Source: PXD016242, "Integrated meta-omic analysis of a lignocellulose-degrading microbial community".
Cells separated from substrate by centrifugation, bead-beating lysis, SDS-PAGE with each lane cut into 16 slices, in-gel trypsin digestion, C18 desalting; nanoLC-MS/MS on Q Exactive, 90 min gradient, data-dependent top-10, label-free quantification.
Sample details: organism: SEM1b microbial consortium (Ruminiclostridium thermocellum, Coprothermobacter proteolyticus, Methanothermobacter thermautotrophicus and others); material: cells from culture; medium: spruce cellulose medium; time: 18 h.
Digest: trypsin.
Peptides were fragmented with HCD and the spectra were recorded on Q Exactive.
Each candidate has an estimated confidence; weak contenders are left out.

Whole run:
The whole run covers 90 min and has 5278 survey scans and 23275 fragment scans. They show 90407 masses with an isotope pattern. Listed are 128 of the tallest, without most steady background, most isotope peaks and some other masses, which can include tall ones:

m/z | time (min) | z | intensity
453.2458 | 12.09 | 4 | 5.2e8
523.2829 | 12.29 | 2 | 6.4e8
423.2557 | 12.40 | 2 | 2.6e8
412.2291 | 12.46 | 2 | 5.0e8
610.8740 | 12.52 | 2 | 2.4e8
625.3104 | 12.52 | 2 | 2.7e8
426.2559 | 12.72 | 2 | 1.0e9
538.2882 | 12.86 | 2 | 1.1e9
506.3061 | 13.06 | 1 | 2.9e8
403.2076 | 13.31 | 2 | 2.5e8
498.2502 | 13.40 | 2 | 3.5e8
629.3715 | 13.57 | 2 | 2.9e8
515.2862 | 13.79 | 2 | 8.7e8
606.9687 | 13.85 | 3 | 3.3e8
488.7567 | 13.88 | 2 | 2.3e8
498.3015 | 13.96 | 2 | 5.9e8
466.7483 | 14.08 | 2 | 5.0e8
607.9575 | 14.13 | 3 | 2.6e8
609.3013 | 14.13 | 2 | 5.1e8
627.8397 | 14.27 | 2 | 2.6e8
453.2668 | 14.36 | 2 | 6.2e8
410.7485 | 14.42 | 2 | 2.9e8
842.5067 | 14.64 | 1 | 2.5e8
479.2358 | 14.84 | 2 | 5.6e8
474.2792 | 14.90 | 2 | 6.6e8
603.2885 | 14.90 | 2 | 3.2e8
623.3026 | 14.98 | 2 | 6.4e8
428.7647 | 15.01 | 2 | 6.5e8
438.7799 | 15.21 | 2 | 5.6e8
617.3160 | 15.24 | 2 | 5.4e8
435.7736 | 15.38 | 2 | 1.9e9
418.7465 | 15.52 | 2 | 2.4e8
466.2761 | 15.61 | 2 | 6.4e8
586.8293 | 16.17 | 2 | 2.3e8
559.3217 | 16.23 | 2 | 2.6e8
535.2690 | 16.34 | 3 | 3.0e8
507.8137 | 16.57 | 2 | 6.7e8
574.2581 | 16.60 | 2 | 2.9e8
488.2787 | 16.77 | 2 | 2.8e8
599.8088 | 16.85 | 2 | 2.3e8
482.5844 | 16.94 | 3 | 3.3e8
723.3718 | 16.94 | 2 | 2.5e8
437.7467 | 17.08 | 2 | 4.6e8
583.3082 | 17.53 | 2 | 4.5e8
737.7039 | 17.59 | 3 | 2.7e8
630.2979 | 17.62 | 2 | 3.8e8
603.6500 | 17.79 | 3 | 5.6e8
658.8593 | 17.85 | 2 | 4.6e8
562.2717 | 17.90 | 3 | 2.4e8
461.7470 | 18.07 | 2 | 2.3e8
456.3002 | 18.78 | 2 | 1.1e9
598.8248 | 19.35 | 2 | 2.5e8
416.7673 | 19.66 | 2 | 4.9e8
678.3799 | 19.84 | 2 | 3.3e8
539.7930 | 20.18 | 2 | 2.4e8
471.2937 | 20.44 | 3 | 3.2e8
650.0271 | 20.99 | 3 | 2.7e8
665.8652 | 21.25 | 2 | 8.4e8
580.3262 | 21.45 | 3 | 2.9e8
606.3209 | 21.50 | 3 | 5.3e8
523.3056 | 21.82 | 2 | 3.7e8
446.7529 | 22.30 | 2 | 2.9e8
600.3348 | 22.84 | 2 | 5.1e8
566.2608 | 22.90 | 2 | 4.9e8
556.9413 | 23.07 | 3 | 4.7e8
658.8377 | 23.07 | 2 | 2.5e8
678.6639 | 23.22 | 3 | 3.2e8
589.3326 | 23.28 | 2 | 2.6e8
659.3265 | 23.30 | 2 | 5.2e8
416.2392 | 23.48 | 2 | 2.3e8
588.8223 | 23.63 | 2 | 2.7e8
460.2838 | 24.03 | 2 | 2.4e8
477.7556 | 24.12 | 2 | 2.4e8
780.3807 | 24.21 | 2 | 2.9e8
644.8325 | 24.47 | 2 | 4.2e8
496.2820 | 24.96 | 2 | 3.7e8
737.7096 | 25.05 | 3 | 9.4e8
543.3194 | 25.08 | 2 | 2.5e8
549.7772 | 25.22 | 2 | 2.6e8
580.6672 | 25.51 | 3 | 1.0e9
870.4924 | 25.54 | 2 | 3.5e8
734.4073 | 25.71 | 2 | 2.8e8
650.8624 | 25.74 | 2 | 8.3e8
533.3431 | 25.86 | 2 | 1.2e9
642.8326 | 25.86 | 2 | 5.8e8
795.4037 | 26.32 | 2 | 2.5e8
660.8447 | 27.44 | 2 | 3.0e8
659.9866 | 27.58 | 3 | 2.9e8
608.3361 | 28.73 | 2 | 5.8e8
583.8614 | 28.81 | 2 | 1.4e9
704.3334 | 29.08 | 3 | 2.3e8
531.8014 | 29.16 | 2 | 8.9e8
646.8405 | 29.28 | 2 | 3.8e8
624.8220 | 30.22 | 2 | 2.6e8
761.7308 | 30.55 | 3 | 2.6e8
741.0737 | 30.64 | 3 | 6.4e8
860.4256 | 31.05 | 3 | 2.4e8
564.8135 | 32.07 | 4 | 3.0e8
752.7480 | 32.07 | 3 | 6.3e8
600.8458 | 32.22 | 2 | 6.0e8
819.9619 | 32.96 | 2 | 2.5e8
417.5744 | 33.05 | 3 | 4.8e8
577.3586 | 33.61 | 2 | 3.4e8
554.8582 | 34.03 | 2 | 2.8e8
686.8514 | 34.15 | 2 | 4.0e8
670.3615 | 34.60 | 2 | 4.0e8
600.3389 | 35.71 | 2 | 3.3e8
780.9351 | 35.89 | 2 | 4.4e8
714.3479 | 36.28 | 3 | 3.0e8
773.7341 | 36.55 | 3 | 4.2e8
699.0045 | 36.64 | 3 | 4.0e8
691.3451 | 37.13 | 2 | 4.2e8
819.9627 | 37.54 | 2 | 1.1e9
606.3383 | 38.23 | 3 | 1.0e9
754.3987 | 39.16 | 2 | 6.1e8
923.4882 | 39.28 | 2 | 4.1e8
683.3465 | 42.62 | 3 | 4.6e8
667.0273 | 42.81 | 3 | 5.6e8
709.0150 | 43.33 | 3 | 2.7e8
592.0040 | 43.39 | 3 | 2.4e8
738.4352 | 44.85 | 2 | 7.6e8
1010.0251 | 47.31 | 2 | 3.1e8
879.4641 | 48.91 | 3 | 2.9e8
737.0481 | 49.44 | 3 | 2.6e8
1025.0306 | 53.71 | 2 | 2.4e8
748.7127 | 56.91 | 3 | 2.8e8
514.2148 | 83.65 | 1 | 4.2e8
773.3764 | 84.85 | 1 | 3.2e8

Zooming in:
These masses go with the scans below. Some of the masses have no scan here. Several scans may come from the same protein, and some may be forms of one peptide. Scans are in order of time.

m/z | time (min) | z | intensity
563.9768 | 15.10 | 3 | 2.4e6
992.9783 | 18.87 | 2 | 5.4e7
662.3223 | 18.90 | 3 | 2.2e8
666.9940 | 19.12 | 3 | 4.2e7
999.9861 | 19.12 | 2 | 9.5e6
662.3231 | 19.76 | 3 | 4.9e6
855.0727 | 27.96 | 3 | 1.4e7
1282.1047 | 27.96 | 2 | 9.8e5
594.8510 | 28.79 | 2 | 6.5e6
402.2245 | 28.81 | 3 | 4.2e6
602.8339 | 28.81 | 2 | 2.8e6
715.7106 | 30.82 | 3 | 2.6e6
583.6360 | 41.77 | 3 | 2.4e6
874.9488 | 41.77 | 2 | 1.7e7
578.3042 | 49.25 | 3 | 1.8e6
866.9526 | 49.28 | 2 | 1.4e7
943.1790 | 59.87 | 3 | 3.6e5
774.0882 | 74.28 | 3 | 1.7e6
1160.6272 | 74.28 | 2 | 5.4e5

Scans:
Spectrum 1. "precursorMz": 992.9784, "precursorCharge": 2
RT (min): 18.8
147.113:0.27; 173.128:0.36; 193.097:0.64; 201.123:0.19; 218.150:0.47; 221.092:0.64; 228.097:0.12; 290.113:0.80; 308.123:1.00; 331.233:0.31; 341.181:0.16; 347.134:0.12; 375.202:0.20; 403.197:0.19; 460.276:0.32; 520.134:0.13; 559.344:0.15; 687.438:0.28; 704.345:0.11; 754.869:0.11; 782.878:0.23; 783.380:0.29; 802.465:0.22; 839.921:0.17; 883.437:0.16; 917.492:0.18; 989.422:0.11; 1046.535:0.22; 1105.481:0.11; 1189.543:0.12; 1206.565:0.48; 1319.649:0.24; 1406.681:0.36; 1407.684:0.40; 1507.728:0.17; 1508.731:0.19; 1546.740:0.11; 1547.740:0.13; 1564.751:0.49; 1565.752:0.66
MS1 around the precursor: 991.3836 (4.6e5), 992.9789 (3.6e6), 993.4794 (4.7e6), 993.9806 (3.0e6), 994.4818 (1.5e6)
Peptide: GYSIGTSLC(+57.02)EDDKVELAK (very high)
Protein: Phosphoglycerate kinase (pgk, A3DBQ0, Acetivibrio thermocellus)
Ion assignments:
147.113:0.27 = y(1); 173.128:0.36 = ?; 193.097:0.64 = a(2); 201.123:0.19 = y(2)-NH3; 218.150:0.47 = y(2); 221.092:0.64 = b(2); 228.097:0.12 = ?; 290.113:0.80 = b(3)-H2O; 308.123:1.00 = b(3); 331.233:0.31 = y(3); 341.181:0.16 = ?; 347.134:0.12 = ?; 375.202:0.20 = ?; 403.197:0.19 = b(4)-H2O; 460.276:0.32 = y(4); 520.134:0.13 = int. C(+57.02)EDD; 559.344:0.15 = y(5); 687.438:0.28 = y(6); 704.345:0.11 = ?; 754.869:0.11 = ?; 782.878:0.23 = y(14)^2; 783.380:0.29 = y(14)^2 iso1; 802.465:0.22 = y(7); 839.921:0.17 = ?; 883.437:0.16 = ?; 917.492:0.18 = y(8); 989.422:0.11 = ?; 1046.535:0.22 = y(9); 1105.481:0.11 = ?; 1189.543:0.12 = y(10)-NH3; 1206.565:0.48 = y(10); 1319.649:0.24 = y(11); 1406.681:0.36 = y(12); 1407.684:0.40 = y(12) iso1; 1507.728:0.17 = y(13); 1508.731:0.19 = y(13) iso1; 1546.740:0.11 = y(14)-H2O; 1547.740:0.13 = y(14)-H2O iso1; 1564.751:0.49 = y(14); 1565.752:0.66 = y(14) iso1

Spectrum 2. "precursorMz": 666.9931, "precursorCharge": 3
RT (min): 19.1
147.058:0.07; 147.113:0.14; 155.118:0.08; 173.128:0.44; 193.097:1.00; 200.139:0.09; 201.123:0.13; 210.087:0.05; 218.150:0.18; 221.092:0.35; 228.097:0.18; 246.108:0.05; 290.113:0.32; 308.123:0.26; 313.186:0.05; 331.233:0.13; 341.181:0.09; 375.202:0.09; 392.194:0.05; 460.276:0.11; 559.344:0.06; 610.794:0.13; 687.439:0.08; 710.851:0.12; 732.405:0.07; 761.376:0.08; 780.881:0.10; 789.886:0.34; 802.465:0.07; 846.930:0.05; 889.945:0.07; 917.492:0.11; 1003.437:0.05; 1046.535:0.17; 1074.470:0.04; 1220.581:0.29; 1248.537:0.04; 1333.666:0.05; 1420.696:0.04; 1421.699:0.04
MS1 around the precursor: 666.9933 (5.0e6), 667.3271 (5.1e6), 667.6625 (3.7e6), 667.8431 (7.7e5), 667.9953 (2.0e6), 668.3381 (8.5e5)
Against scan 1, this peptide measures about 14.02 Da heavier. Recurring here: that scan's y(2), y(3), y(4), y(5), y(6), y(7), y(8) and y(9). Shifted by that mass, divided by the ion's charge: scan 1's y(10) to 1220.581, y(11) to 1333.666, y(12) to 1420.696, y(14)^2 to 789.886.
Peptide: GYSIGTSLC(+71.04)EDDKVELAK (high)
Protein: Phosphoglycerate kinase (pgk, A3DBQ0, Acetivibrio thermocellus)
Ion assignments:
147.058:0.07 = ?; 147.113:0.14 = y(1); 155.118:0.08 = ?; 173.128:0.44 = ?; 193.097:1.00 = a(2); 200.139:0.09 = y(2)-H2O; 201.123:0.13 = y(2)-NH3; 210.087:0.05 = ?; 218.150:0.18 = y(2); 221.092:0.35 = b(2); 228.097:0.18 = int. GTS-H2O; 246.108:0.05 = int. GTS; 290.113:0.32 = b(3)-H2O; 308.123:0.26 = b(3); 313.186:0.05 = ?; 331.233:0.13 = y(3); 341.181:0.09 = ?; 375.202:0.09 = ?; 392.194:0.05 = ?; 460.276:0.11 = y(4); 559.344:0.06 = y(5); 610.794:0.13 = y(10)^2; 687.439:0.08 = y(6); 710.851:0.12 = y(12)^2; 732.405:0.07 = ?; 761.376:0.08 = y(13)^2; 780.881:0.10 = y(14)-H2O^2; 789.886:0.34 = y(14)^2; 802.465:0.07 = y(7); 846.930:0.05 = ?; 889.945:0.07 = y(16)^2; 917.492:0.11 = y(8); 1003.437:0.05 = ?; 1046.535:0.17 = y(9); 1074.470:0.04 = ?; 1220.581:0.29 = y(10); 1248.537:0.04 = ?; 1333.666:0.05 = y(11); 1420.696:0.04 = y(12); 1421.699:0.04 = y(12) iso1

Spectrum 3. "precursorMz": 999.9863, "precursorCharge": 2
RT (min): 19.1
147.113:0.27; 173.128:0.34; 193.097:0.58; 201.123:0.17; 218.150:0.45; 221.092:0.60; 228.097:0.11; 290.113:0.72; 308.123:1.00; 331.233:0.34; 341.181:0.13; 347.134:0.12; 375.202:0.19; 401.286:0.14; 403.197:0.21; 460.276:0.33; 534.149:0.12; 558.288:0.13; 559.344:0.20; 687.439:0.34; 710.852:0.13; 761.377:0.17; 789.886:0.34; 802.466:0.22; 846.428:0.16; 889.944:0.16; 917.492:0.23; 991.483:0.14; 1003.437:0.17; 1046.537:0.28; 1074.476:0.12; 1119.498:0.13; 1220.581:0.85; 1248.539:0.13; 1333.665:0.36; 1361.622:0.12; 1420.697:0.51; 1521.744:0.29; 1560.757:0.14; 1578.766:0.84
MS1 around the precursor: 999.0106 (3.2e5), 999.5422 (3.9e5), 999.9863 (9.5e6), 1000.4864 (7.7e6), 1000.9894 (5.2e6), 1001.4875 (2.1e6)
Same neutral mass as scan 2, at another charge and at about the same time. The peaks in common include scan 2's y(9), y(10), y(11), y(12), y(12)^2, y(13)^2, y(14)^2 and y(16)^2.
Peptide: GYSIGTSLC(+71.04)EDDKVELAK (high)
Protein: Phosphoglycerate kinase (pgk, A3DBQ0, Acetivibrio thermocellus)
Ion assignments:
147.113:0.27 = y(1); 173.128:0.34 = ?; 193.097:0.58 = a(2); 201.123:0.17 = y(2)-NH3; 218.150:0.45 = y(2); 221.092:0.60 = b(2); 228.097:0.11 = ?; 290.113:0.72 = b(3)-H2O; 308.123:1.00 = b(3); 331.233:0.34 = y(3); 341.181:0.13 = ?; 347.134:0.12 = ?; 375.202:0.19 = ?; 401.286:0.14 = ?; 403.197:0.21 = b(4)-H2O; 460.276:0.33 = y(4); 534.149:0.12 = int. C(+71.04)EDD; 558.288:0.13 = ?; 559.344:0.20 = y(5); 687.439:0.34 = y(6); 710.852:0.13 = y(12)^2; 761.377:0.17 = y(13)^2; 789.886:0.34 = y(14)^2; 802.466:0.22 = y(7); 846.428:0.16 = y(15)^2; 889.944:0.16 = y(16)^2; 917.492:0.23 = y(8); 991.483:0.14 = ?; 1003.437:0.17 = ?; 1046.537:0.28 = y(9); 1074.476:0.12 = ?; 1119.498:0.13 = ?; 1220.581:0.85 = y(10); 1248.539:0.13 = ?; 1333.665:0.36 = y(11); 1361.622:0.12 = ?; 1420.697:0.51 = y(12); 1521.744:0.29 = y(13); 1560.757:0.14 = y(14)-H2O; 1578.766:0.84 = y(14)

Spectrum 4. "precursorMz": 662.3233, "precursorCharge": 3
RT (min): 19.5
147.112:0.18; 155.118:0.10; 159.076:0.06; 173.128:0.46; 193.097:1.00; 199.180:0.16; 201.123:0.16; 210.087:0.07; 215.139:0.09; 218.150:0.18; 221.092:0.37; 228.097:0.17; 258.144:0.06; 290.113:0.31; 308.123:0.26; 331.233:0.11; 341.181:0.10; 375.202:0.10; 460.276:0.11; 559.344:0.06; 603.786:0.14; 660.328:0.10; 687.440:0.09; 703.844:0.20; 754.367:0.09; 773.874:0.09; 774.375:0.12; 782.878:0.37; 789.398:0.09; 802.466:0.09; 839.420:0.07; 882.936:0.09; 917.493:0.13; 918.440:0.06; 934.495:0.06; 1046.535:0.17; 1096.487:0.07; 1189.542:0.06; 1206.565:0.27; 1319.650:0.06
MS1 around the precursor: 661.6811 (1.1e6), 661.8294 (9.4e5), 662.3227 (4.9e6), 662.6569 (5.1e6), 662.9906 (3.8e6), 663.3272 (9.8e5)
Same neutral mass as scan 1, at another charge. Shared peaks include scan 1's y(5), y(6), y(7), y(8), y(9), y(10), y(11) and y(14)^2.
Peptide: GYSIGTSLC(+57.02)EDDKVELAK (very high)
Protein: Phosphoglycerate kinase (pgk, A3DBQ0, Acetivibrio thermocellus)
Ion assignments:
147.112:0.18 = y(1); 155.118:0.10 = ?; 159.076:0.06 = int. GT; 173.128:0.46 = ?; 193.097:1.00 = a(2); 199.180:0.16 = ?; 201.123:0.16 = y(2)-NH3; 210.087:0.07 = ?; 215.139:0.09 = ?; 218.150:0.18 = y(2); 221.092:0.37 = b(2); 228.097:0.17 = ?; 258.144:0.06 = int. SIG; 290.113:0.31 = b(3)-H2O; 308.123:0.26 = b(3); 331.233:0.11 = y(3); 341.181:0.10 = ?; 375.202:0.10 = ?; 460.276:0.11 = y(4); 559.344:0.06 = y(5); 603.786:0.14 = y(10)^2; 660.328:0.10 = y(11)^2; 687.440:0.09 = y(6); 703.844:0.20 = y(12)^2; 754.367:0.09 = y(13)^2; 773.874:0.09 = y(14)-H2O^2; 774.375:0.12 = y(14)-H2O^2 iso1; 782.878:0.37 = y(14)^2; 789.398:0.09 = ?; 802.466:0.09 = y(7); 839.420:0.07 = y(15)^2; 882.936:0.09 = y(16)^2; 917.493:0.13 = y(8); 918.440:0.06 = ?; 934.495:0.06 = ?; 1046.535:0.17 = y(9); 1096.487:0.07 = ?; 1189.542:0.06 = y(10)-NH3; 1206.565:0.27 = y(10); 1319.650:0.06 = y(11)

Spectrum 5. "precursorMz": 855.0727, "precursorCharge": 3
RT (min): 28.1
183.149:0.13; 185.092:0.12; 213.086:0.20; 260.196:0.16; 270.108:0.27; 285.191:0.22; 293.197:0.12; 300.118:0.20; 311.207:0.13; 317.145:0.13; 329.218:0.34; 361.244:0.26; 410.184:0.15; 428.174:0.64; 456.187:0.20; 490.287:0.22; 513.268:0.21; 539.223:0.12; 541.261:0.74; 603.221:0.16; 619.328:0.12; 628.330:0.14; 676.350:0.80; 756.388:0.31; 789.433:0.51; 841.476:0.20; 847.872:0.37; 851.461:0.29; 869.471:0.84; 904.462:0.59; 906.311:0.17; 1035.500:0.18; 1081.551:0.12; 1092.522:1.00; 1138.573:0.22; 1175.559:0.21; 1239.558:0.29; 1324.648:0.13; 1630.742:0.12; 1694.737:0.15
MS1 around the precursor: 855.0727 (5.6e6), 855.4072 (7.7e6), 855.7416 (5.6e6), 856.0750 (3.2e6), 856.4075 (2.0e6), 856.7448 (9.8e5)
Peptide: KTVPSDQIPDGWM(+15.99)GMDIGEETIK (very high)
Protein: Phosphoglycerate kinase (pgk, A3DBQ0, Acetivibrio thermocellus)
Ion assignments:
183.149:0.13 = ?; 185.092:0.12 = int. PS; 213.086:0.20 = int. PD; 260.196:0.16 = y(2); 270.108:0.27 = int. PDG; 285.191:0.22 = ?; 293.197:0.12 = ?; 300.118:0.20 = int. PSD; 311.207:0.13 = b(3)-H2O; 317.145:0.13 = ?; 329.218:0.34 = b(3); 361.244:0.26 = y(3); 410.184:0.15 = ?; 428.174:0.64 = int. PSDQ; 456.187:0.20 = int. PDGW; 490.287:0.22 = y(4); 513.268:0.21 = ?; 539.223:0.12 = ?; 541.261:0.74 = int. PSDQI; 603.221:0.16 = int. PDGWM(+15.99); 619.328:0.12 = y(5); 628.330:0.14 = b(6); 676.350:0.80 = y(6); 756.388:0.31 = b(7); 789.433:0.51 = y(7); 841.476:0.20 = a(8); 847.872:0.37 = y(15)^2; 851.461:0.29 = b(8)-H2O; 869.471:0.84 = b(8); 904.462:0.59 = y(8); 906.311:0.17 = ?; 1035.500:0.18 = y(9); 1081.551:0.12 = b(10); 1092.522:1.00 = y(10); 1138.573:0.22 = b(11); 1175.559:0.21 = y(11)-CH4SO; 1239.558:0.29 = y(11); 1324.648:0.13 = b(12); 1630.742:0.12 = y(15)-CH4SO; 1694.737:0.15 = y(15)

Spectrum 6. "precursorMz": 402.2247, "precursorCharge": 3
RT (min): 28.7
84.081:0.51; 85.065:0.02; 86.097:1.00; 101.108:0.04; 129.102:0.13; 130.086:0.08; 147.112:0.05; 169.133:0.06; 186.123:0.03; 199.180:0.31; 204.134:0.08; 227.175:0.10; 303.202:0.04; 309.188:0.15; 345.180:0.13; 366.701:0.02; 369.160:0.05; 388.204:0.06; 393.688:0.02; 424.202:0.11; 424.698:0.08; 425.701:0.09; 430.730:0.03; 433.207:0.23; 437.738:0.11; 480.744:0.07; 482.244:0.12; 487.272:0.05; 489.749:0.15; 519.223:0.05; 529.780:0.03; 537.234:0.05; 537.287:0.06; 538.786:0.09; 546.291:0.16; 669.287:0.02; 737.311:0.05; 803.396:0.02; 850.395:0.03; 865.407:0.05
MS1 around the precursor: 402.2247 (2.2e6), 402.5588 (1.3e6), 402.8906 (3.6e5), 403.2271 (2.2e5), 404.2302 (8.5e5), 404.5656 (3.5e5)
Peptide: LLLPVDNVVGK, carrying a calcium ion in place of two protons (+37.947 Da) at an undetermined site (high)
Protein: Phosphoglycerate kinase (pgk, A3DBQ0, Acetivibrio thermocellus)
Ion assignments:
84.081:0.51 = K-NH3 immonium; 85.065:0.02 = ?; 86.097:1.00 = L/I immonium; 101.108:0.04 = K immonium; 129.102:0.13 = y(1)-H2O; 130.086:0.08 = y(1)-NH3; 147.112:0.05 = y(1); 169.133:0.06 = ?; 186.123:0.03 = y(2)-H2O; 199.180:0.31 = a(2); 204.134:0.08 = y(2); 227.175:0.10 = b(2); 303.202:0.04 = y(3); 309.188:0.15 = ?; 345.180:0.13 = ?; 366.701:0.02 = ?; 369.160:0.05 = ?; 388.204:0.06 = ?; 393.688:0.02 = ?; 424.202:0.11 = y(8)-H2O^2; 424.698:0.08 = y(8)-NH3^2; 425.701:0.09 = ?; 430.730:0.03 = ?; 433.207:0.23 = y(8)^2; 437.738:0.11 = ?; 480.744:0.07 = y(9)-H2O^2; 482.244:0.12 = ?; 487.272:0.05 = ?; 489.749:0.15 = y(9)^2; 519.223:0.05 = ?; 529.780:0.03 = ?; 537.234:0.05 = ?; 537.287:0.06 = y(10)-H2O^2; 538.786:0.09 = ?; 546.291:0.16 = y(10)^2; 669.287:0.02 = y(6); 737.311:0.05 = ?; 803.396:0.02 = b(7); 850.395:0.03 = ?; 865.407:0.05 = y(8)

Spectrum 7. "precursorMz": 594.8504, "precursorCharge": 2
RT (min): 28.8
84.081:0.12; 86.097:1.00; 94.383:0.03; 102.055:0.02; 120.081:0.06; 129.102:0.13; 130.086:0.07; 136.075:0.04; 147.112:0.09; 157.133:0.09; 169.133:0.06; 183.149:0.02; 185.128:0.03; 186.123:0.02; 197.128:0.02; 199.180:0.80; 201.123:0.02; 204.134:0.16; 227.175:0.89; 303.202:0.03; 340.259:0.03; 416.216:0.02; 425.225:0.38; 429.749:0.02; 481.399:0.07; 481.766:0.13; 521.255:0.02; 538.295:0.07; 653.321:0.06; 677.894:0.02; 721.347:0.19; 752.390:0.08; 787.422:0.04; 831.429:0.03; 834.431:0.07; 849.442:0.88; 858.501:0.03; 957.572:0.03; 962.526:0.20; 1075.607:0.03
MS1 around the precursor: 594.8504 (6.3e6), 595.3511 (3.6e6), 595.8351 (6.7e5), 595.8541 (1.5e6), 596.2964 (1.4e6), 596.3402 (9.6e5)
Compared with scan 6, this peptide measures about 15.97 Da lighter. Recurring here: that scan's b(2), y(1), y(2) and y(3). Shifted by that mass, divided by the ion's charge: that scan's y(6) to 653.321, y(8) to 849.442, y(8)^2 to 425.225, y(9)^2 to 481.766.
Peptide: LLLPVDNVVGK, carrying a sodium ion in place of a proton (+21.982 Da) at an undetermined site (high)
Protein: Phosphoglycerate kinase (pgk, A3DBQ0, Acetivibrio thermocellus)
Ion assignments:
84.081:0.12 = K-NH3 immonium; 86.097:1.00 = L/I immonium; 94.383:0.03 = ?; 102.055:0.02 = ?; 120.081:0.06 = ?; 129.102:0.13 = y(1)-H2O; 130.086:0.07 = y(1)-NH3; 136.075:0.04 = ?; 147.112:0.09 = y(1); 157.133:0.09 = ?; 169.133:0.06 = int. PV-CO; 183.149:0.02 = ?; 185.128:0.03 = ?; 186.123:0.02 = y(2)-H2O; 197.128:0.02 = int. PV; 199.180:0.80 = a(2); 201.123:0.02 = ?; 204.134:0.16 = y(2); 227.175:0.89 = b(2); 303.202:0.03 = y(3); 340.259:0.03 = b(3); 416.216:0.02 = y(8)-H2O^2; 425.225:0.38 = y(8)^2; 429.749:0.02 = ?; 481.399:0.07 = ?; 481.766:0.13 = y(9)^2; 521.255:0.02 = ?; 538.295:0.07 = ?; 653.321:0.06 = y(6); 677.894:0.02 = ?; 721.347:0.19 = ?; 752.390:0.08 = y(7); 787.422:0.04 = ?; 831.429:0.03 = y(8)-H2O; 834.431:0.07 = ?; 849.442:0.88 = y(8); 858.501:0.03 = ?; 957.572:0.03 = ?; 962.526:0.20 = y(9); 1075.607:0.03 = y(10)

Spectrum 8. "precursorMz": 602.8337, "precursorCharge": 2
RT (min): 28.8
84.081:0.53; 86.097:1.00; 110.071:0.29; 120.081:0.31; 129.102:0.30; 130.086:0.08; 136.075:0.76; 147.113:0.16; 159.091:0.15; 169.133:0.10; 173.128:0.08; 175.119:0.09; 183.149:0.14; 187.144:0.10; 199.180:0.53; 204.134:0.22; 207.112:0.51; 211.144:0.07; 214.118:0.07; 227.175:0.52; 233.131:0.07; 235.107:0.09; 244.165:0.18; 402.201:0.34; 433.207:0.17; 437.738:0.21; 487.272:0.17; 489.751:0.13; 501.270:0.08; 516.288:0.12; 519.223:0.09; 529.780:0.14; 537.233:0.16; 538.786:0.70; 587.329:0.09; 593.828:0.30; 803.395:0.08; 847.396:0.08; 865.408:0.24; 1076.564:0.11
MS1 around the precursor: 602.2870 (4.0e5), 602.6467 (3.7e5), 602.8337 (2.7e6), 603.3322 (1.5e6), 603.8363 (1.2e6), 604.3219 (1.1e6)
Same neutral mass as scan 6, in a different charge state and at about the same time. Recurring here: that scan's b(2), b(7), y(1), y(2), y(8), y(8)^2 and y(9)^2.
Peptide: LLLPVDNVVGK with a calcium ion in place of two protons (+37.947 Da) (unlocalised) (high)
Protein: Phosphoglycerate kinase (pgk, A3DBQ0, Acetivibrio thermocellus)
Ion assignments:
84.081:0.53 = K-NH3 immonium; 86.097:1.00 = L/I immonium; 110.071:0.29 = ?; 120.081:0.31 = ?; 129.102:0.30 = y(1)-H2O; 130.086:0.08 = y(1)-NH3; 136.075:0.76 = ?; 147.113:0.16 = y(1); 159.091:0.15 = ?; 169.133:0.10 = ?; 173.128:0.08 = ?; 175.119:0.09 = ?; 183.149:0.14 = ?; 187.144:0.10 = ?; 199.180:0.53 = a(2); 204.134:0.22 = y(2); 207.112:0.51 = ?; 211.144:0.07 = ?; 214.118:0.07 = ?; 227.175:0.52 = b(2); 233.131:0.07 = ?; 235.107:0.09 = ?; 244.165:0.18 = ?; 402.201:0.34 = ?; 433.207:0.17 = y(8)^2; 437.738:0.21 = ?; 487.272:0.17 = ?; 489.751:0.13 = y(9)^2; 501.270:0.08 = ?; 516.288:0.12 = ?; 519.223:0.09 = ?; 529.780:0.14 = ?; 537.233:0.16 = ?; 538.786:0.70 = ?; 587.329:0.09 = ?; 593.828:0.30 = precursor-H2O^2; 803.395:0.08 = b(7); 847.396:0.08 = y(8)-H2O; 865.408:0.24 = y(8); 1076.564:0.11 = ?

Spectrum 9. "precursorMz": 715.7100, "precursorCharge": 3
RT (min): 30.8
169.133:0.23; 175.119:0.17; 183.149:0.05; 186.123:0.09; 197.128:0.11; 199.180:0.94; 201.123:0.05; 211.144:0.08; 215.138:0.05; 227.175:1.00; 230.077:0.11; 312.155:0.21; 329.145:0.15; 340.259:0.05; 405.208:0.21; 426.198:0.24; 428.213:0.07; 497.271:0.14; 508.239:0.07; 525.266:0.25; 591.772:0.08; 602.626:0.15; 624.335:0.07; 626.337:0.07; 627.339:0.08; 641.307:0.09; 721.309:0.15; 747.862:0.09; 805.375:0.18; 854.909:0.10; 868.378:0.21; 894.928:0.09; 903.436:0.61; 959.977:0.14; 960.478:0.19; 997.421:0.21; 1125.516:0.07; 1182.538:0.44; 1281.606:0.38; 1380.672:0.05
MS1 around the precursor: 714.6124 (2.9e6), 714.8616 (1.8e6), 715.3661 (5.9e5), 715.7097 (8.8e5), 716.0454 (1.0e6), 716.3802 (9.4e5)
Compared with scan 8, this peptide measures about 940.46 Da heavier. Recurring here: scan 8's b(2). Moved by the same mass, divided by the ion's charge: that scan's y(8)^2 to 903.436 (y(16)^2 here), y(9)^2 to 959.977 (y(17)^2 here).
Peptide: LLLPVDNVVGKEFSNDTER (very high)
Protein: Phosphoglycerate kinase (pgk, A3DBQ0, Acetivibrio thermocellus)
Ion assignments:
169.133:0.23 = int. PV-CO; 175.119:0.17 = y(1); 183.149:0.05 = int. LP-CO; 186.123:0.09 = int. GK; 197.128:0.11 = int. PV; 199.180:0.94 = a(2); 201.123:0.05 = ?; 211.144:0.08 = int. LP; 215.138:0.05 = ?; 227.175:1.00 = b(2); 230.077:0.11 = int. DN; 312.155:0.21 = int. PVD; 329.145:0.15 = int. VDN; 340.259:0.05 = b(3); 405.208:0.21 = y(3); 426.198:0.24 = int. PVDN; 428.213:0.07 = int. VDNV; 497.271:0.14 = ?; 508.239:0.07 = ?; 525.266:0.25 = int. PVDNV; 591.772:0.08 = y(10)^2; 602.626:0.15 = y(16)^3; 624.335:0.07 = int. PVDNVV; 626.337:0.07 = ?; 627.339:0.08 = ?; 641.307:0.09 = y(11)^2; 721.309:0.15 = y(6); 747.862:0.09 = y(13)^2; 805.375:0.18 = y(14)^2; 854.909:0.10 = y(15)^2; 868.378:0.21 = y(7); 894.928:0.09 = y(16)-NH3^2; 903.436:0.61 = y(16)^2; 959.977:0.14 = y(17)^2; 960.478:0.19 = y(17)^2 iso1; 997.421:0.21 = y(8); 1125.516:0.07 = y(9); 1182.538:0.44 = y(10); 1281.606:0.38 = y(11); 1380.672:0.05 = y(12)

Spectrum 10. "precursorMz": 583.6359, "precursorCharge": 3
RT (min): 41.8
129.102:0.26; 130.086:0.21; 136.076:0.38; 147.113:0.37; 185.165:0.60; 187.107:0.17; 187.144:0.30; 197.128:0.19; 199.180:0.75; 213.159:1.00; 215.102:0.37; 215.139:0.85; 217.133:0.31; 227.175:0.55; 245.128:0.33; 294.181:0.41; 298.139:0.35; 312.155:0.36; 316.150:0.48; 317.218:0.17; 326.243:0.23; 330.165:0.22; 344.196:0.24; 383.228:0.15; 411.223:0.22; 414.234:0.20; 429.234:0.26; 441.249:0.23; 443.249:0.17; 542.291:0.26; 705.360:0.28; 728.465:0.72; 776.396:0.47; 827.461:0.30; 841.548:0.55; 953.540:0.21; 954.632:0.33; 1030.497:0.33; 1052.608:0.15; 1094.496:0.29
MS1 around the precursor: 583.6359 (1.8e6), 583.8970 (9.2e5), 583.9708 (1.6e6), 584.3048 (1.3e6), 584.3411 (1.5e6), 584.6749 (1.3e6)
Peptide: VDTLIIGGGM(+15.99)AYTFFK (very high)
Protein: Phosphoglycerate kinase (pgk, A3DBQ0, Acetivibrio thermocellus)
Ion assignments:
129.102:0.26 = y(1)-H2O; 130.086:0.21 = y(1)-NH3; 136.076:0.38 = Y immonium; 147.113:0.37 = y(1); 185.165:0.60 = ?; 187.107:0.17 = a(2); 187.144:0.30 = ?; 197.128:0.19 = ?; 199.180:0.75 = ?; 213.159:1.00 = ?; 215.102:0.37 = b(2); 215.139:0.85 = ?; 217.133:0.31 = ?; 227.175:0.55 = ?; 245.128:0.33 = ?; 294.181:0.41 = y(2); 298.139:0.35 = b(3)-H2O; 312.155:0.36 = int. DTL-H2O; 316.150:0.48 = b(3); 317.218:0.17 = ?; 326.243:0.23 = ?; 330.165:0.22 = int. DTL; 344.196:0.24 = ?; 383.228:0.15 = ?; 411.223:0.22 = b(4)-H2O; 414.234:0.20 = ?; 429.234:0.26 = b(4); 441.249:0.23 = y(3); 443.249:0.17 = int. DTLI; 542.291:0.26 = y(4); 705.360:0.28 = y(5); 728.465:0.72 = ?; 776.396:0.47 = y(6); 827.461:0.30 = ?; 841.548:0.55 = ?; 953.540:0.21 = ?; 954.632:0.33 = ?; 1030.497:0.33 = y(10)-CH4SO; 1052.608:0.15 = ?; 1094.496:0.29 = y(10)

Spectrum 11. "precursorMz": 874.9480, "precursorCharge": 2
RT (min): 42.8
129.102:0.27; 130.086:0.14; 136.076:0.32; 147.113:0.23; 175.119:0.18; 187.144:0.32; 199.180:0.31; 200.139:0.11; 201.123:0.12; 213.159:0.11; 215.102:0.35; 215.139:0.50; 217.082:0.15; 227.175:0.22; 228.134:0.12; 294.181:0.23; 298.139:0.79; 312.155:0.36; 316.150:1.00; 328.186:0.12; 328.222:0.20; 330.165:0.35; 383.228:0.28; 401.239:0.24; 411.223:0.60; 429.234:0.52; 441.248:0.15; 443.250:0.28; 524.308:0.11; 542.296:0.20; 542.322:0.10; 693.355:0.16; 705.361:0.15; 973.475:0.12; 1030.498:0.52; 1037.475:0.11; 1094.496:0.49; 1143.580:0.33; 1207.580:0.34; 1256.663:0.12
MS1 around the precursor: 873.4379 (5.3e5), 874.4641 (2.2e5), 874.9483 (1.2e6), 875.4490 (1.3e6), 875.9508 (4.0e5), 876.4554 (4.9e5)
The same neutral mass as scan 10, at another charge. The peaks in common include that scan's b(3), b(4), y(1), y(2), y(3), y(4), y(5) and y(10).
Peptide: VDTLIIGGGM(+15.99)AYTFFK (very high)
Protein: Phosphoglycerate kinase (pgk, A3DBQ0, Acetivibrio thermocellus)
Ion assignments:
129.102:0.27 = y(1)-H2O; 130.086:0.14 = y(1)-NH3; 136.076:0.32 = Y immonium; 147.113:0.23 = y(1); 175.119:0.18 = ?; 187.144:0.32 = int. TL-CO; 199.180:0.31 = int. LI-CO; 200.139:0.11 = ?; 201.123:0.12 = ?; 213.159:0.11 = ?; 215.102:0.35 = b(2); 215.139:0.50 = int. TL; 217.082:0.15 = int. DT; 227.175:0.22 = int. LI; 228.134:0.12 = int. IGG; 294.181:0.23 = y(2); 298.139:0.79 = b(3)-H2O; 312.155:0.36 = int. DTL-H2O; 316.150:1.00 = b(3); 328.186:0.12 = ?; 328.222:0.20 = int. TLI; 330.165:0.35 = int. DTL; 383.228:0.28 = ?; 401.239:0.24 = a(4); 411.223:0.60 = b(4)-H2O; 429.234:0.52 = b(4); 441.248:0.15 = y(3); 443.250:0.28 = int. DTLI; 524.308:0.11 = b(5)-H2O; 542.296:0.20 = y(4); 542.322:0.10 = b(5); 693.355:0.16 = ?; 705.361:0.15 = y(5); 973.475:0.12 = y(9)-CH4SO; 1030.498:0.52 = y(10)-CH4SO; 1037.475:0.11 = y(9); 1094.496:0.49 = y(10); 1143.580:0.33 = y(11)-CH4SO; 1207.580:0.34 = ?; 1256.663:0.12 = y(12)-CH4SO

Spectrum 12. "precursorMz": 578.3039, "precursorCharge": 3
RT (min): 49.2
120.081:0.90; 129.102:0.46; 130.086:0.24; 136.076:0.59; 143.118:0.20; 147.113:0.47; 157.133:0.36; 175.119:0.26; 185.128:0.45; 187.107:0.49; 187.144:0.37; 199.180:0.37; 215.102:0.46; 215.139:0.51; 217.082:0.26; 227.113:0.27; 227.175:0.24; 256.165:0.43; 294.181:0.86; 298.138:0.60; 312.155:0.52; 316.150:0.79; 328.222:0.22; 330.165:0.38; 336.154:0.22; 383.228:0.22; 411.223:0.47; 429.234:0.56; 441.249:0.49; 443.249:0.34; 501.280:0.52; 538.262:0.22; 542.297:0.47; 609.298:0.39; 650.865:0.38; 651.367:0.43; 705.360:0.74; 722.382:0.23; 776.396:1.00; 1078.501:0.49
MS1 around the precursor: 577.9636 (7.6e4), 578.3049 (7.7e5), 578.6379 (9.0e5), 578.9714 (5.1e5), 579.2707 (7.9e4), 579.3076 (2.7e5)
Relative to scan 11, this peptide measures about 15.99 Da lighter. Recurring here: that scan's b(2), b(3), b(4), y(1), y(2), y(3), y(4) and y(5). Shifted by that mass: that scan's y(10) to 1078.501.
Peptide: VDTLIIGGGMAYTFFK (very high)
Protein: Phosphoglycerate kinase (pgk, A3DBQ0, Acetivibrio thermocellus)
Ion assignments:
120.081:0.90 = F immonium; 129.102:0.46 = y(1)-H2O; 130.086:0.24 = y(1)-NH3; 136.076:0.59 = Y immonium; 143.118:0.20 = ?; 147.113:0.47 = y(1); 157.133:0.36 = ?; 175.119:0.26 = ?; 185.128:0.45 = ?; 187.107:0.49 = a(2); 187.144:0.37 = int. TL-CO; 199.180:0.37 = int. LI-CO; 215.102:0.46 = b(2); 215.139:0.51 = int. TL; 217.082:0.26 = int. DT; 227.113:0.27 = ?; 227.175:0.24 = int. LI; 256.165:0.43 = ?; 294.181:0.86 = y(2); 298.138:0.60 = b(3)-H2O; 312.155:0.52 = int. DTL-H2O; 316.150:0.79 = b(3); 328.222:0.22 = int. TLI; 330.165:0.38 = int. DTL; 336.154:0.22 = int. AYT; 383.228:0.22 = ?; 411.223:0.47 = b(4)-H2O; 429.234:0.56 = b(4); 441.249:0.49 = y(3); 443.249:0.34 = int. DTLI; 501.280:0.52 = ?; 538.262:0.22 = ?; 542.297:0.47 = y(4); 609.298:0.39 = ?; 650.865:0.38 = ?; 651.367:0.43 = ?; 705.360:0.74 = y(5); 722.382:0.23 = ?; 776.396:1.00 = y(6); 1078.501:0.49 = y(10)

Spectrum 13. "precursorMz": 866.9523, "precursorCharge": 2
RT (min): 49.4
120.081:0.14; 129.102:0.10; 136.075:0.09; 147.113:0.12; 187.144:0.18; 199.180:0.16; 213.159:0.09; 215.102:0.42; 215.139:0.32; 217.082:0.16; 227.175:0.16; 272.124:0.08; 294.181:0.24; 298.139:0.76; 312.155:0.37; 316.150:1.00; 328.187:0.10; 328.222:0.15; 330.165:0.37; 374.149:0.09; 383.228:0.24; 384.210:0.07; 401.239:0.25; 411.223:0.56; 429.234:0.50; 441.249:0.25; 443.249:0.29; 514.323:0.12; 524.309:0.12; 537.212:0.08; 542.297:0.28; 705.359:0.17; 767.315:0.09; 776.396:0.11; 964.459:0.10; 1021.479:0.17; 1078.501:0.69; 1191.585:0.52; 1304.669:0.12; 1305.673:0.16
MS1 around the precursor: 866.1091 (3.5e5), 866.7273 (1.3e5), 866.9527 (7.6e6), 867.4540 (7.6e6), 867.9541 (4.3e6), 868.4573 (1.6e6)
Same neutral mass as scan 12, in a different charge state and at about the same time. Shared peaks include scan 12's b(4), y(1), y(2), y(3), y(4), y(5), y(6) and y(10).
Peptide: VDTLIIGGGMAYTFFK (very high)
Protein: Phosphoglycerate kinase (pgk, A3DBQ0, Acetivibrio thermocellus)
Ion assignments:
120.081:0.14 = F immonium; 129.102:0.10 = y(1)-H2O; 136.075:0.09 = Y immonium; 147.113:0.12 = y(1); 187.144:0.18 = int. TL-CO; 199.180:0.16 = int. LI-CO; 213.159:0.09 = ?; 215.102:0.42 = b(2); 215.139:0.32 = int. TL; 217.082:0.16 = int. DT; 227.175:0.16 = int. LI; 272.124:0.08 = ?; 294.181:0.24 = y(2); 298.139:0.76 = b(3)-H2O; 312.155:0.37 = int. DTL-H2O; 316.150:1.00 = b(3); 328.187:0.10 = ?; 328.222:0.15 = int. TLI; 330.165:0.37 = int. DTL; 374.149:0.09 = ?; 383.228:0.24 = ?; 384.210:0.07 = ?; 401.239:0.25 = a(4); 411.223:0.56 = b(4)-H2O; 429.234:0.50 = b(4); 441.249:0.25 = y(3); 443.249:0.29 = int. DTLI; 514.323:0.12 = ?; 524.309:0.12 = b(5)-H2O; 537.212:0.08 = ?; 542.297:0.28 = y(4); 705.359:0.17 = y(5); 767.315:0.09 = ?; 776.396:0.11 = y(6); 964.459:0.10 = y(8); 1021.479:0.17 = y(9); 1078.501:0.69 = y(10); 1191.585:0.52 = ?; 1304.669:0.12 = y(12); 1305.673:0.16 = y(12) iso1

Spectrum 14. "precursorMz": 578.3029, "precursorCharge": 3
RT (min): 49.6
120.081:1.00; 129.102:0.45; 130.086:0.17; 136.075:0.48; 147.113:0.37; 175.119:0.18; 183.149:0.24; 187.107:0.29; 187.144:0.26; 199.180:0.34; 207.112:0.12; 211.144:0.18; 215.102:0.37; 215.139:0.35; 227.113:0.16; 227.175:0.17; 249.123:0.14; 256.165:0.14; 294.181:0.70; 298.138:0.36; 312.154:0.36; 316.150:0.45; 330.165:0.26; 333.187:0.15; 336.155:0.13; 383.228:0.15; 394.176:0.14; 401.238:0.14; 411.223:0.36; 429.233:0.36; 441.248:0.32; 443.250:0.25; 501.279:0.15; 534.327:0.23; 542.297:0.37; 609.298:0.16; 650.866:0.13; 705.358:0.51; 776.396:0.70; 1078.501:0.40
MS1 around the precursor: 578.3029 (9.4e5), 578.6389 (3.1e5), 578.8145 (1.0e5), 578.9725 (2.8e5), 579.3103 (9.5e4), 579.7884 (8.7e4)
Same precursor as scan 12 and at about the same time. Recurring here: scan 12's b(4), y(1), y(2), y(3), y(4), y(5), y(6) and y(10).
Peptide: VDTLIIGGGMAYTFFK (very high)
Protein: Phosphoglycerate kinase (pgk, A3DBQ0, Acetivibrio thermocellus)
Ion assignments:
120.081:1.00 = F immonium; 129.102:0.45 = y(1)-H2O; 130.086:0.17 = y(1)-NH3; 136.075:0.48 = Y immonium; 147.113:0.37 = y(1); 175.119:0.18 = ?; 183.149:0.24 = ?; 187.107:0.29 = a(2); 187.144:0.26 = int. TL-CO; 199.180:0.34 = int. LI-CO; 207.112:0.12 = ?; 211.144:0.18 = ?; 215.102:0.37 = b(2); 215.139:0.35 = int. TL; 227.113:0.16 = ?; 227.175:0.17 = int. LI; 249.123:0.14 = int. TF; 256.165:0.14 = ?; 294.181:0.70 = y(2); 298.138:0.36 = b(3)-H2O; 312.154:0.36 = int. DTL-H2O; 316.150:0.45 = b(3); 330.165:0.26 = int. DTL; 333.187:0.15 = ?; 336.155:0.13 = int. AYT; 383.228:0.15 = ?; 394.176:0.14 = ?; 401.238:0.14 = a(4); 411.223:0.36 = b(4)-H2O; 429.233:0.36 = b(4); 441.248:0.32 = y(3); 443.250:0.25 = int. DTLI; 501.279:0.15 = ?; 534.327:0.23 = ?; 542.297:0.37 = y(4); 609.298:0.16 = ?; 650.866:0.13 = ?; 705.358:0.51 = y(5); 776.396:0.70 = y(6); 1078.501:0.40 = y(10)

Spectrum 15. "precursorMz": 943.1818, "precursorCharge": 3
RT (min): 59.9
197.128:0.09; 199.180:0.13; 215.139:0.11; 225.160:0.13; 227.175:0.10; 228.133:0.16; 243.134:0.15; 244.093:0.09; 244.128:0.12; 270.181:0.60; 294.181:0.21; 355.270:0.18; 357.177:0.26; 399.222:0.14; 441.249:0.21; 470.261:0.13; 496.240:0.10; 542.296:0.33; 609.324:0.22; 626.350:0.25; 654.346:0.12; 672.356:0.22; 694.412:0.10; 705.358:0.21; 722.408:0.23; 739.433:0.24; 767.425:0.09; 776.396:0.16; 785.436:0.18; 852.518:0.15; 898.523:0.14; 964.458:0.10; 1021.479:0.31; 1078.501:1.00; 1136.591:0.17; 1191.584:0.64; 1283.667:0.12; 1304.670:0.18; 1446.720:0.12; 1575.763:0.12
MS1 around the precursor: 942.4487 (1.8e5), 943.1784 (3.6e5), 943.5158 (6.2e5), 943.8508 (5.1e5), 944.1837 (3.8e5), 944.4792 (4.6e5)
Against scan 13, this peptide measures about 1094.63 Da heavier. Recurring here: that scan's y(3), y(4), y(5), y(6), y(8), y(9), y(10) and y(12).
Peptide: IGVIENLIDKVDTLIIGGGMAYTFFK (very high)
Protein: Phosphoglycerate kinase (pgk, A3DBQ0, Acetivibrio thermocellus)
Ion assignments:
197.128:0.09 = int. TL-H2O; 199.180:0.13 = int. LI-CO; 215.139:0.11 = int. TL; 225.160:0.13 = ?; 227.175:0.10 = int. LI; 228.133:0.16 = int. NL; 243.134:0.15 = int. IE; 244.093:0.09 = int. EN; 244.128:0.12 = int. DK; 270.181:0.60 = b(3); 294.181:0.21 = y(2); 355.270:0.18 = ?; 357.177:0.26 = int. IEN; 399.222:0.14 = int. GVIE; 441.249:0.21 = y(3); 470.261:0.13 = int. IENL; 496.240:0.10 = ?; 542.296:0.33 = y(4); 609.324:0.22 = b(6)-NH3; 626.350:0.25 = b(6); 654.346:0.12 = ?; 672.356:0.22 = ?; 694.412:0.10 = ?; 705.358:0.21 = y(5); 722.408:0.23 = b(7)-NH3; 739.433:0.24 = b(7); 767.425:0.09 = ?; 776.396:0.16 = y(6); 785.436:0.18 = ?; 852.518:0.15 = b(8); 898.523:0.14 = ?; 964.458:0.10 = y(8); 1021.479:0.31 = y(9); 1078.501:1.00 = y(10); 1136.591:0.17 = ?; 1191.584:0.64 = y(11); 1283.667:0.12 = ?; 1304.670:0.18 = y(12); 1446.720:0.12 = ?; 1575.763:0.12 = ?

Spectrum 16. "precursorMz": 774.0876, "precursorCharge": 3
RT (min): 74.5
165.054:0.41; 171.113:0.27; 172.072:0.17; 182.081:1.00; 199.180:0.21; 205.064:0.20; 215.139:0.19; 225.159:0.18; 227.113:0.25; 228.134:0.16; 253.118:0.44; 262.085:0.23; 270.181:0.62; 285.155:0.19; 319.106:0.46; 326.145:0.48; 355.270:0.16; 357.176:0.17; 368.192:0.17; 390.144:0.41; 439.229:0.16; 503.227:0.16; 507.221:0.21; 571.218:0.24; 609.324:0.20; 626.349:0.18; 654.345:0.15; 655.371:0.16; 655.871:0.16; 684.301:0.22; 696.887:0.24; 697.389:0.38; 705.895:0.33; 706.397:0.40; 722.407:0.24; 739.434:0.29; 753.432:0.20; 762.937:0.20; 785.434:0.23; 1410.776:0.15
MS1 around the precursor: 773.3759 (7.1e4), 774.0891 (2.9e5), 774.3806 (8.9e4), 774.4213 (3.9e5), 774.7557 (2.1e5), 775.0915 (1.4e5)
Compared with scan 15, the neutral mass is about 507.28 Da lighter. Recurring here: scan 15's b(3), b(6) and b(7). Moved by the same mass: scan 15's y(10) to 571.218 (y(6) here), y(11) to 684.301 (y(7) here).
Peptide: IGVIENLIDKVDTLIIGGGM(+15.99)AY (high)
Protein: Phosphoglycerate kinase (pgk, A3DBQ0, Acetivibrio thermocellus)
Ion assignments:
165.054:0.41 = ?; 171.113:0.27 = b(2); 172.072:0.17 = int. GGG; 182.081:1.00 = y(1); 199.180:0.21 = ?; 205.064:0.20 = int. GM(+15.99); 215.139:0.19 = int. TL; 225.159:0.18 = ?; 227.113:0.25 = ?; 228.134:0.16 = int. NL; 253.118:0.44 = y(2); 262.085:0.23 = int. GGM(+15.99); 270.181:0.62 = b(3); 285.155:0.19 = int. IGGG; 319.106:0.46 = int. GGGM(+15.99); 326.145:0.48 = ?; 355.270:0.16 = ?; 357.176:0.17 = int. IEN; 368.192:0.17 = ?; 390.144:0.41 = ?; 439.229:0.16 = ?; 503.227:0.16 = ?; 507.221:0.21 = y(6)-CH4SO; 571.218:0.24 = y(6); 609.324:0.20 = b(6)-NH3; 626.349:0.18 = b(6); 654.345:0.15 = ?; 655.371:0.16 = b(12)^2; 655.871:0.16 = b(12)^2 iso1; 684.301:0.22 = y(7); 696.887:0.24 = b(13)-H2O^2; 697.389:0.38 = b(13)-H2O^2 iso1; 705.895:0.33 = b(13)^2; 706.397:0.40 = b(13)^2 iso1; 722.407:0.24 = b(7)-NH3; 739.434:0.29 = b(7); 753.432:0.20 = b(14)-H2O^2; 762.937:0.20 = ?; 785.434:0.23 = ?; 1410.776:0.15 = b(13)

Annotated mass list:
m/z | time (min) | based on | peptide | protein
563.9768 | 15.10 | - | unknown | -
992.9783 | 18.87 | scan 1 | GYSIGTSLC(+57.02)EDDKVELAK | pgk
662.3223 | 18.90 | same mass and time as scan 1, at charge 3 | GYSIGTSLC(+57.02)EDDKVELAK | pgk
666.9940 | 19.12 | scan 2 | GYSIGTSLC(+71.04)EDDKVELAK | pgk
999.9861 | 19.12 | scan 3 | GYSIGTSLC(+71.04)EDDKVELAK | pgk
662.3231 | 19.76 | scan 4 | GYSIGTSLC(+57.02)EDDKVELAK | pgk
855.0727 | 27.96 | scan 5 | KTVPSDQIPDGWM(+15.99)GMDIGEETIK | pgk
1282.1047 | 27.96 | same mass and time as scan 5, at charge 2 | KTVPSDQIPDGWM(+15.99)GMDIGEETIK | pgk
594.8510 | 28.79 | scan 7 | LLLPVDNVVGK, carrying a sodium ion in place of a proton (+21.982 Da) at an undetermined site | pgk
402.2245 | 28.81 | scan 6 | LLLPVDNVVGK, carrying a calcium ion in place of two protons (+37.947 Da) at an undetermined site | pgk
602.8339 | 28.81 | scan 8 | LLLPVDNVVGK with a calcium ion in place of two protons (+37.947 Da) (unlocalised) | pgk
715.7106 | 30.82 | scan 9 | LLLPVDNVVGKEFSNDTER | pgk
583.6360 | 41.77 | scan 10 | VDTLIIGGGM(+15.99)AYTFFK | pgk
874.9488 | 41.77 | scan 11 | VDTLIIGGGM(+15.99)AYTFFK | pgk
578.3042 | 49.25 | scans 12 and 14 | VDTLIIGGGMAYTFFK | pgk
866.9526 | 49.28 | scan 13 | VDTLIIGGGMAYTFFK | pgk
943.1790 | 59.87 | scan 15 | IGVIENLIDKVDTLIIGGGMAYTFFK | pgk
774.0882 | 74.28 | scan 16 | IGVIENLIDKVDTLIIGGGM(+15.99)AY | pgk
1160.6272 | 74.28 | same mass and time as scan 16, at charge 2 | IGVIENLIDKVDTLIIGGGM(+15.99)AY | pgk

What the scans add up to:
- Scans 1, 2, 3, 4, 5, 6, 7, 8, 9, 10, 11, 12, 13, 14, 15 and 16: 7 peptides of Phosphoglycerate kinase (pgk, A3DBQ0, Acetivibrio thermocellus). These scans cover residues 206-231, 234-251 and 264-305 of its 397 residues.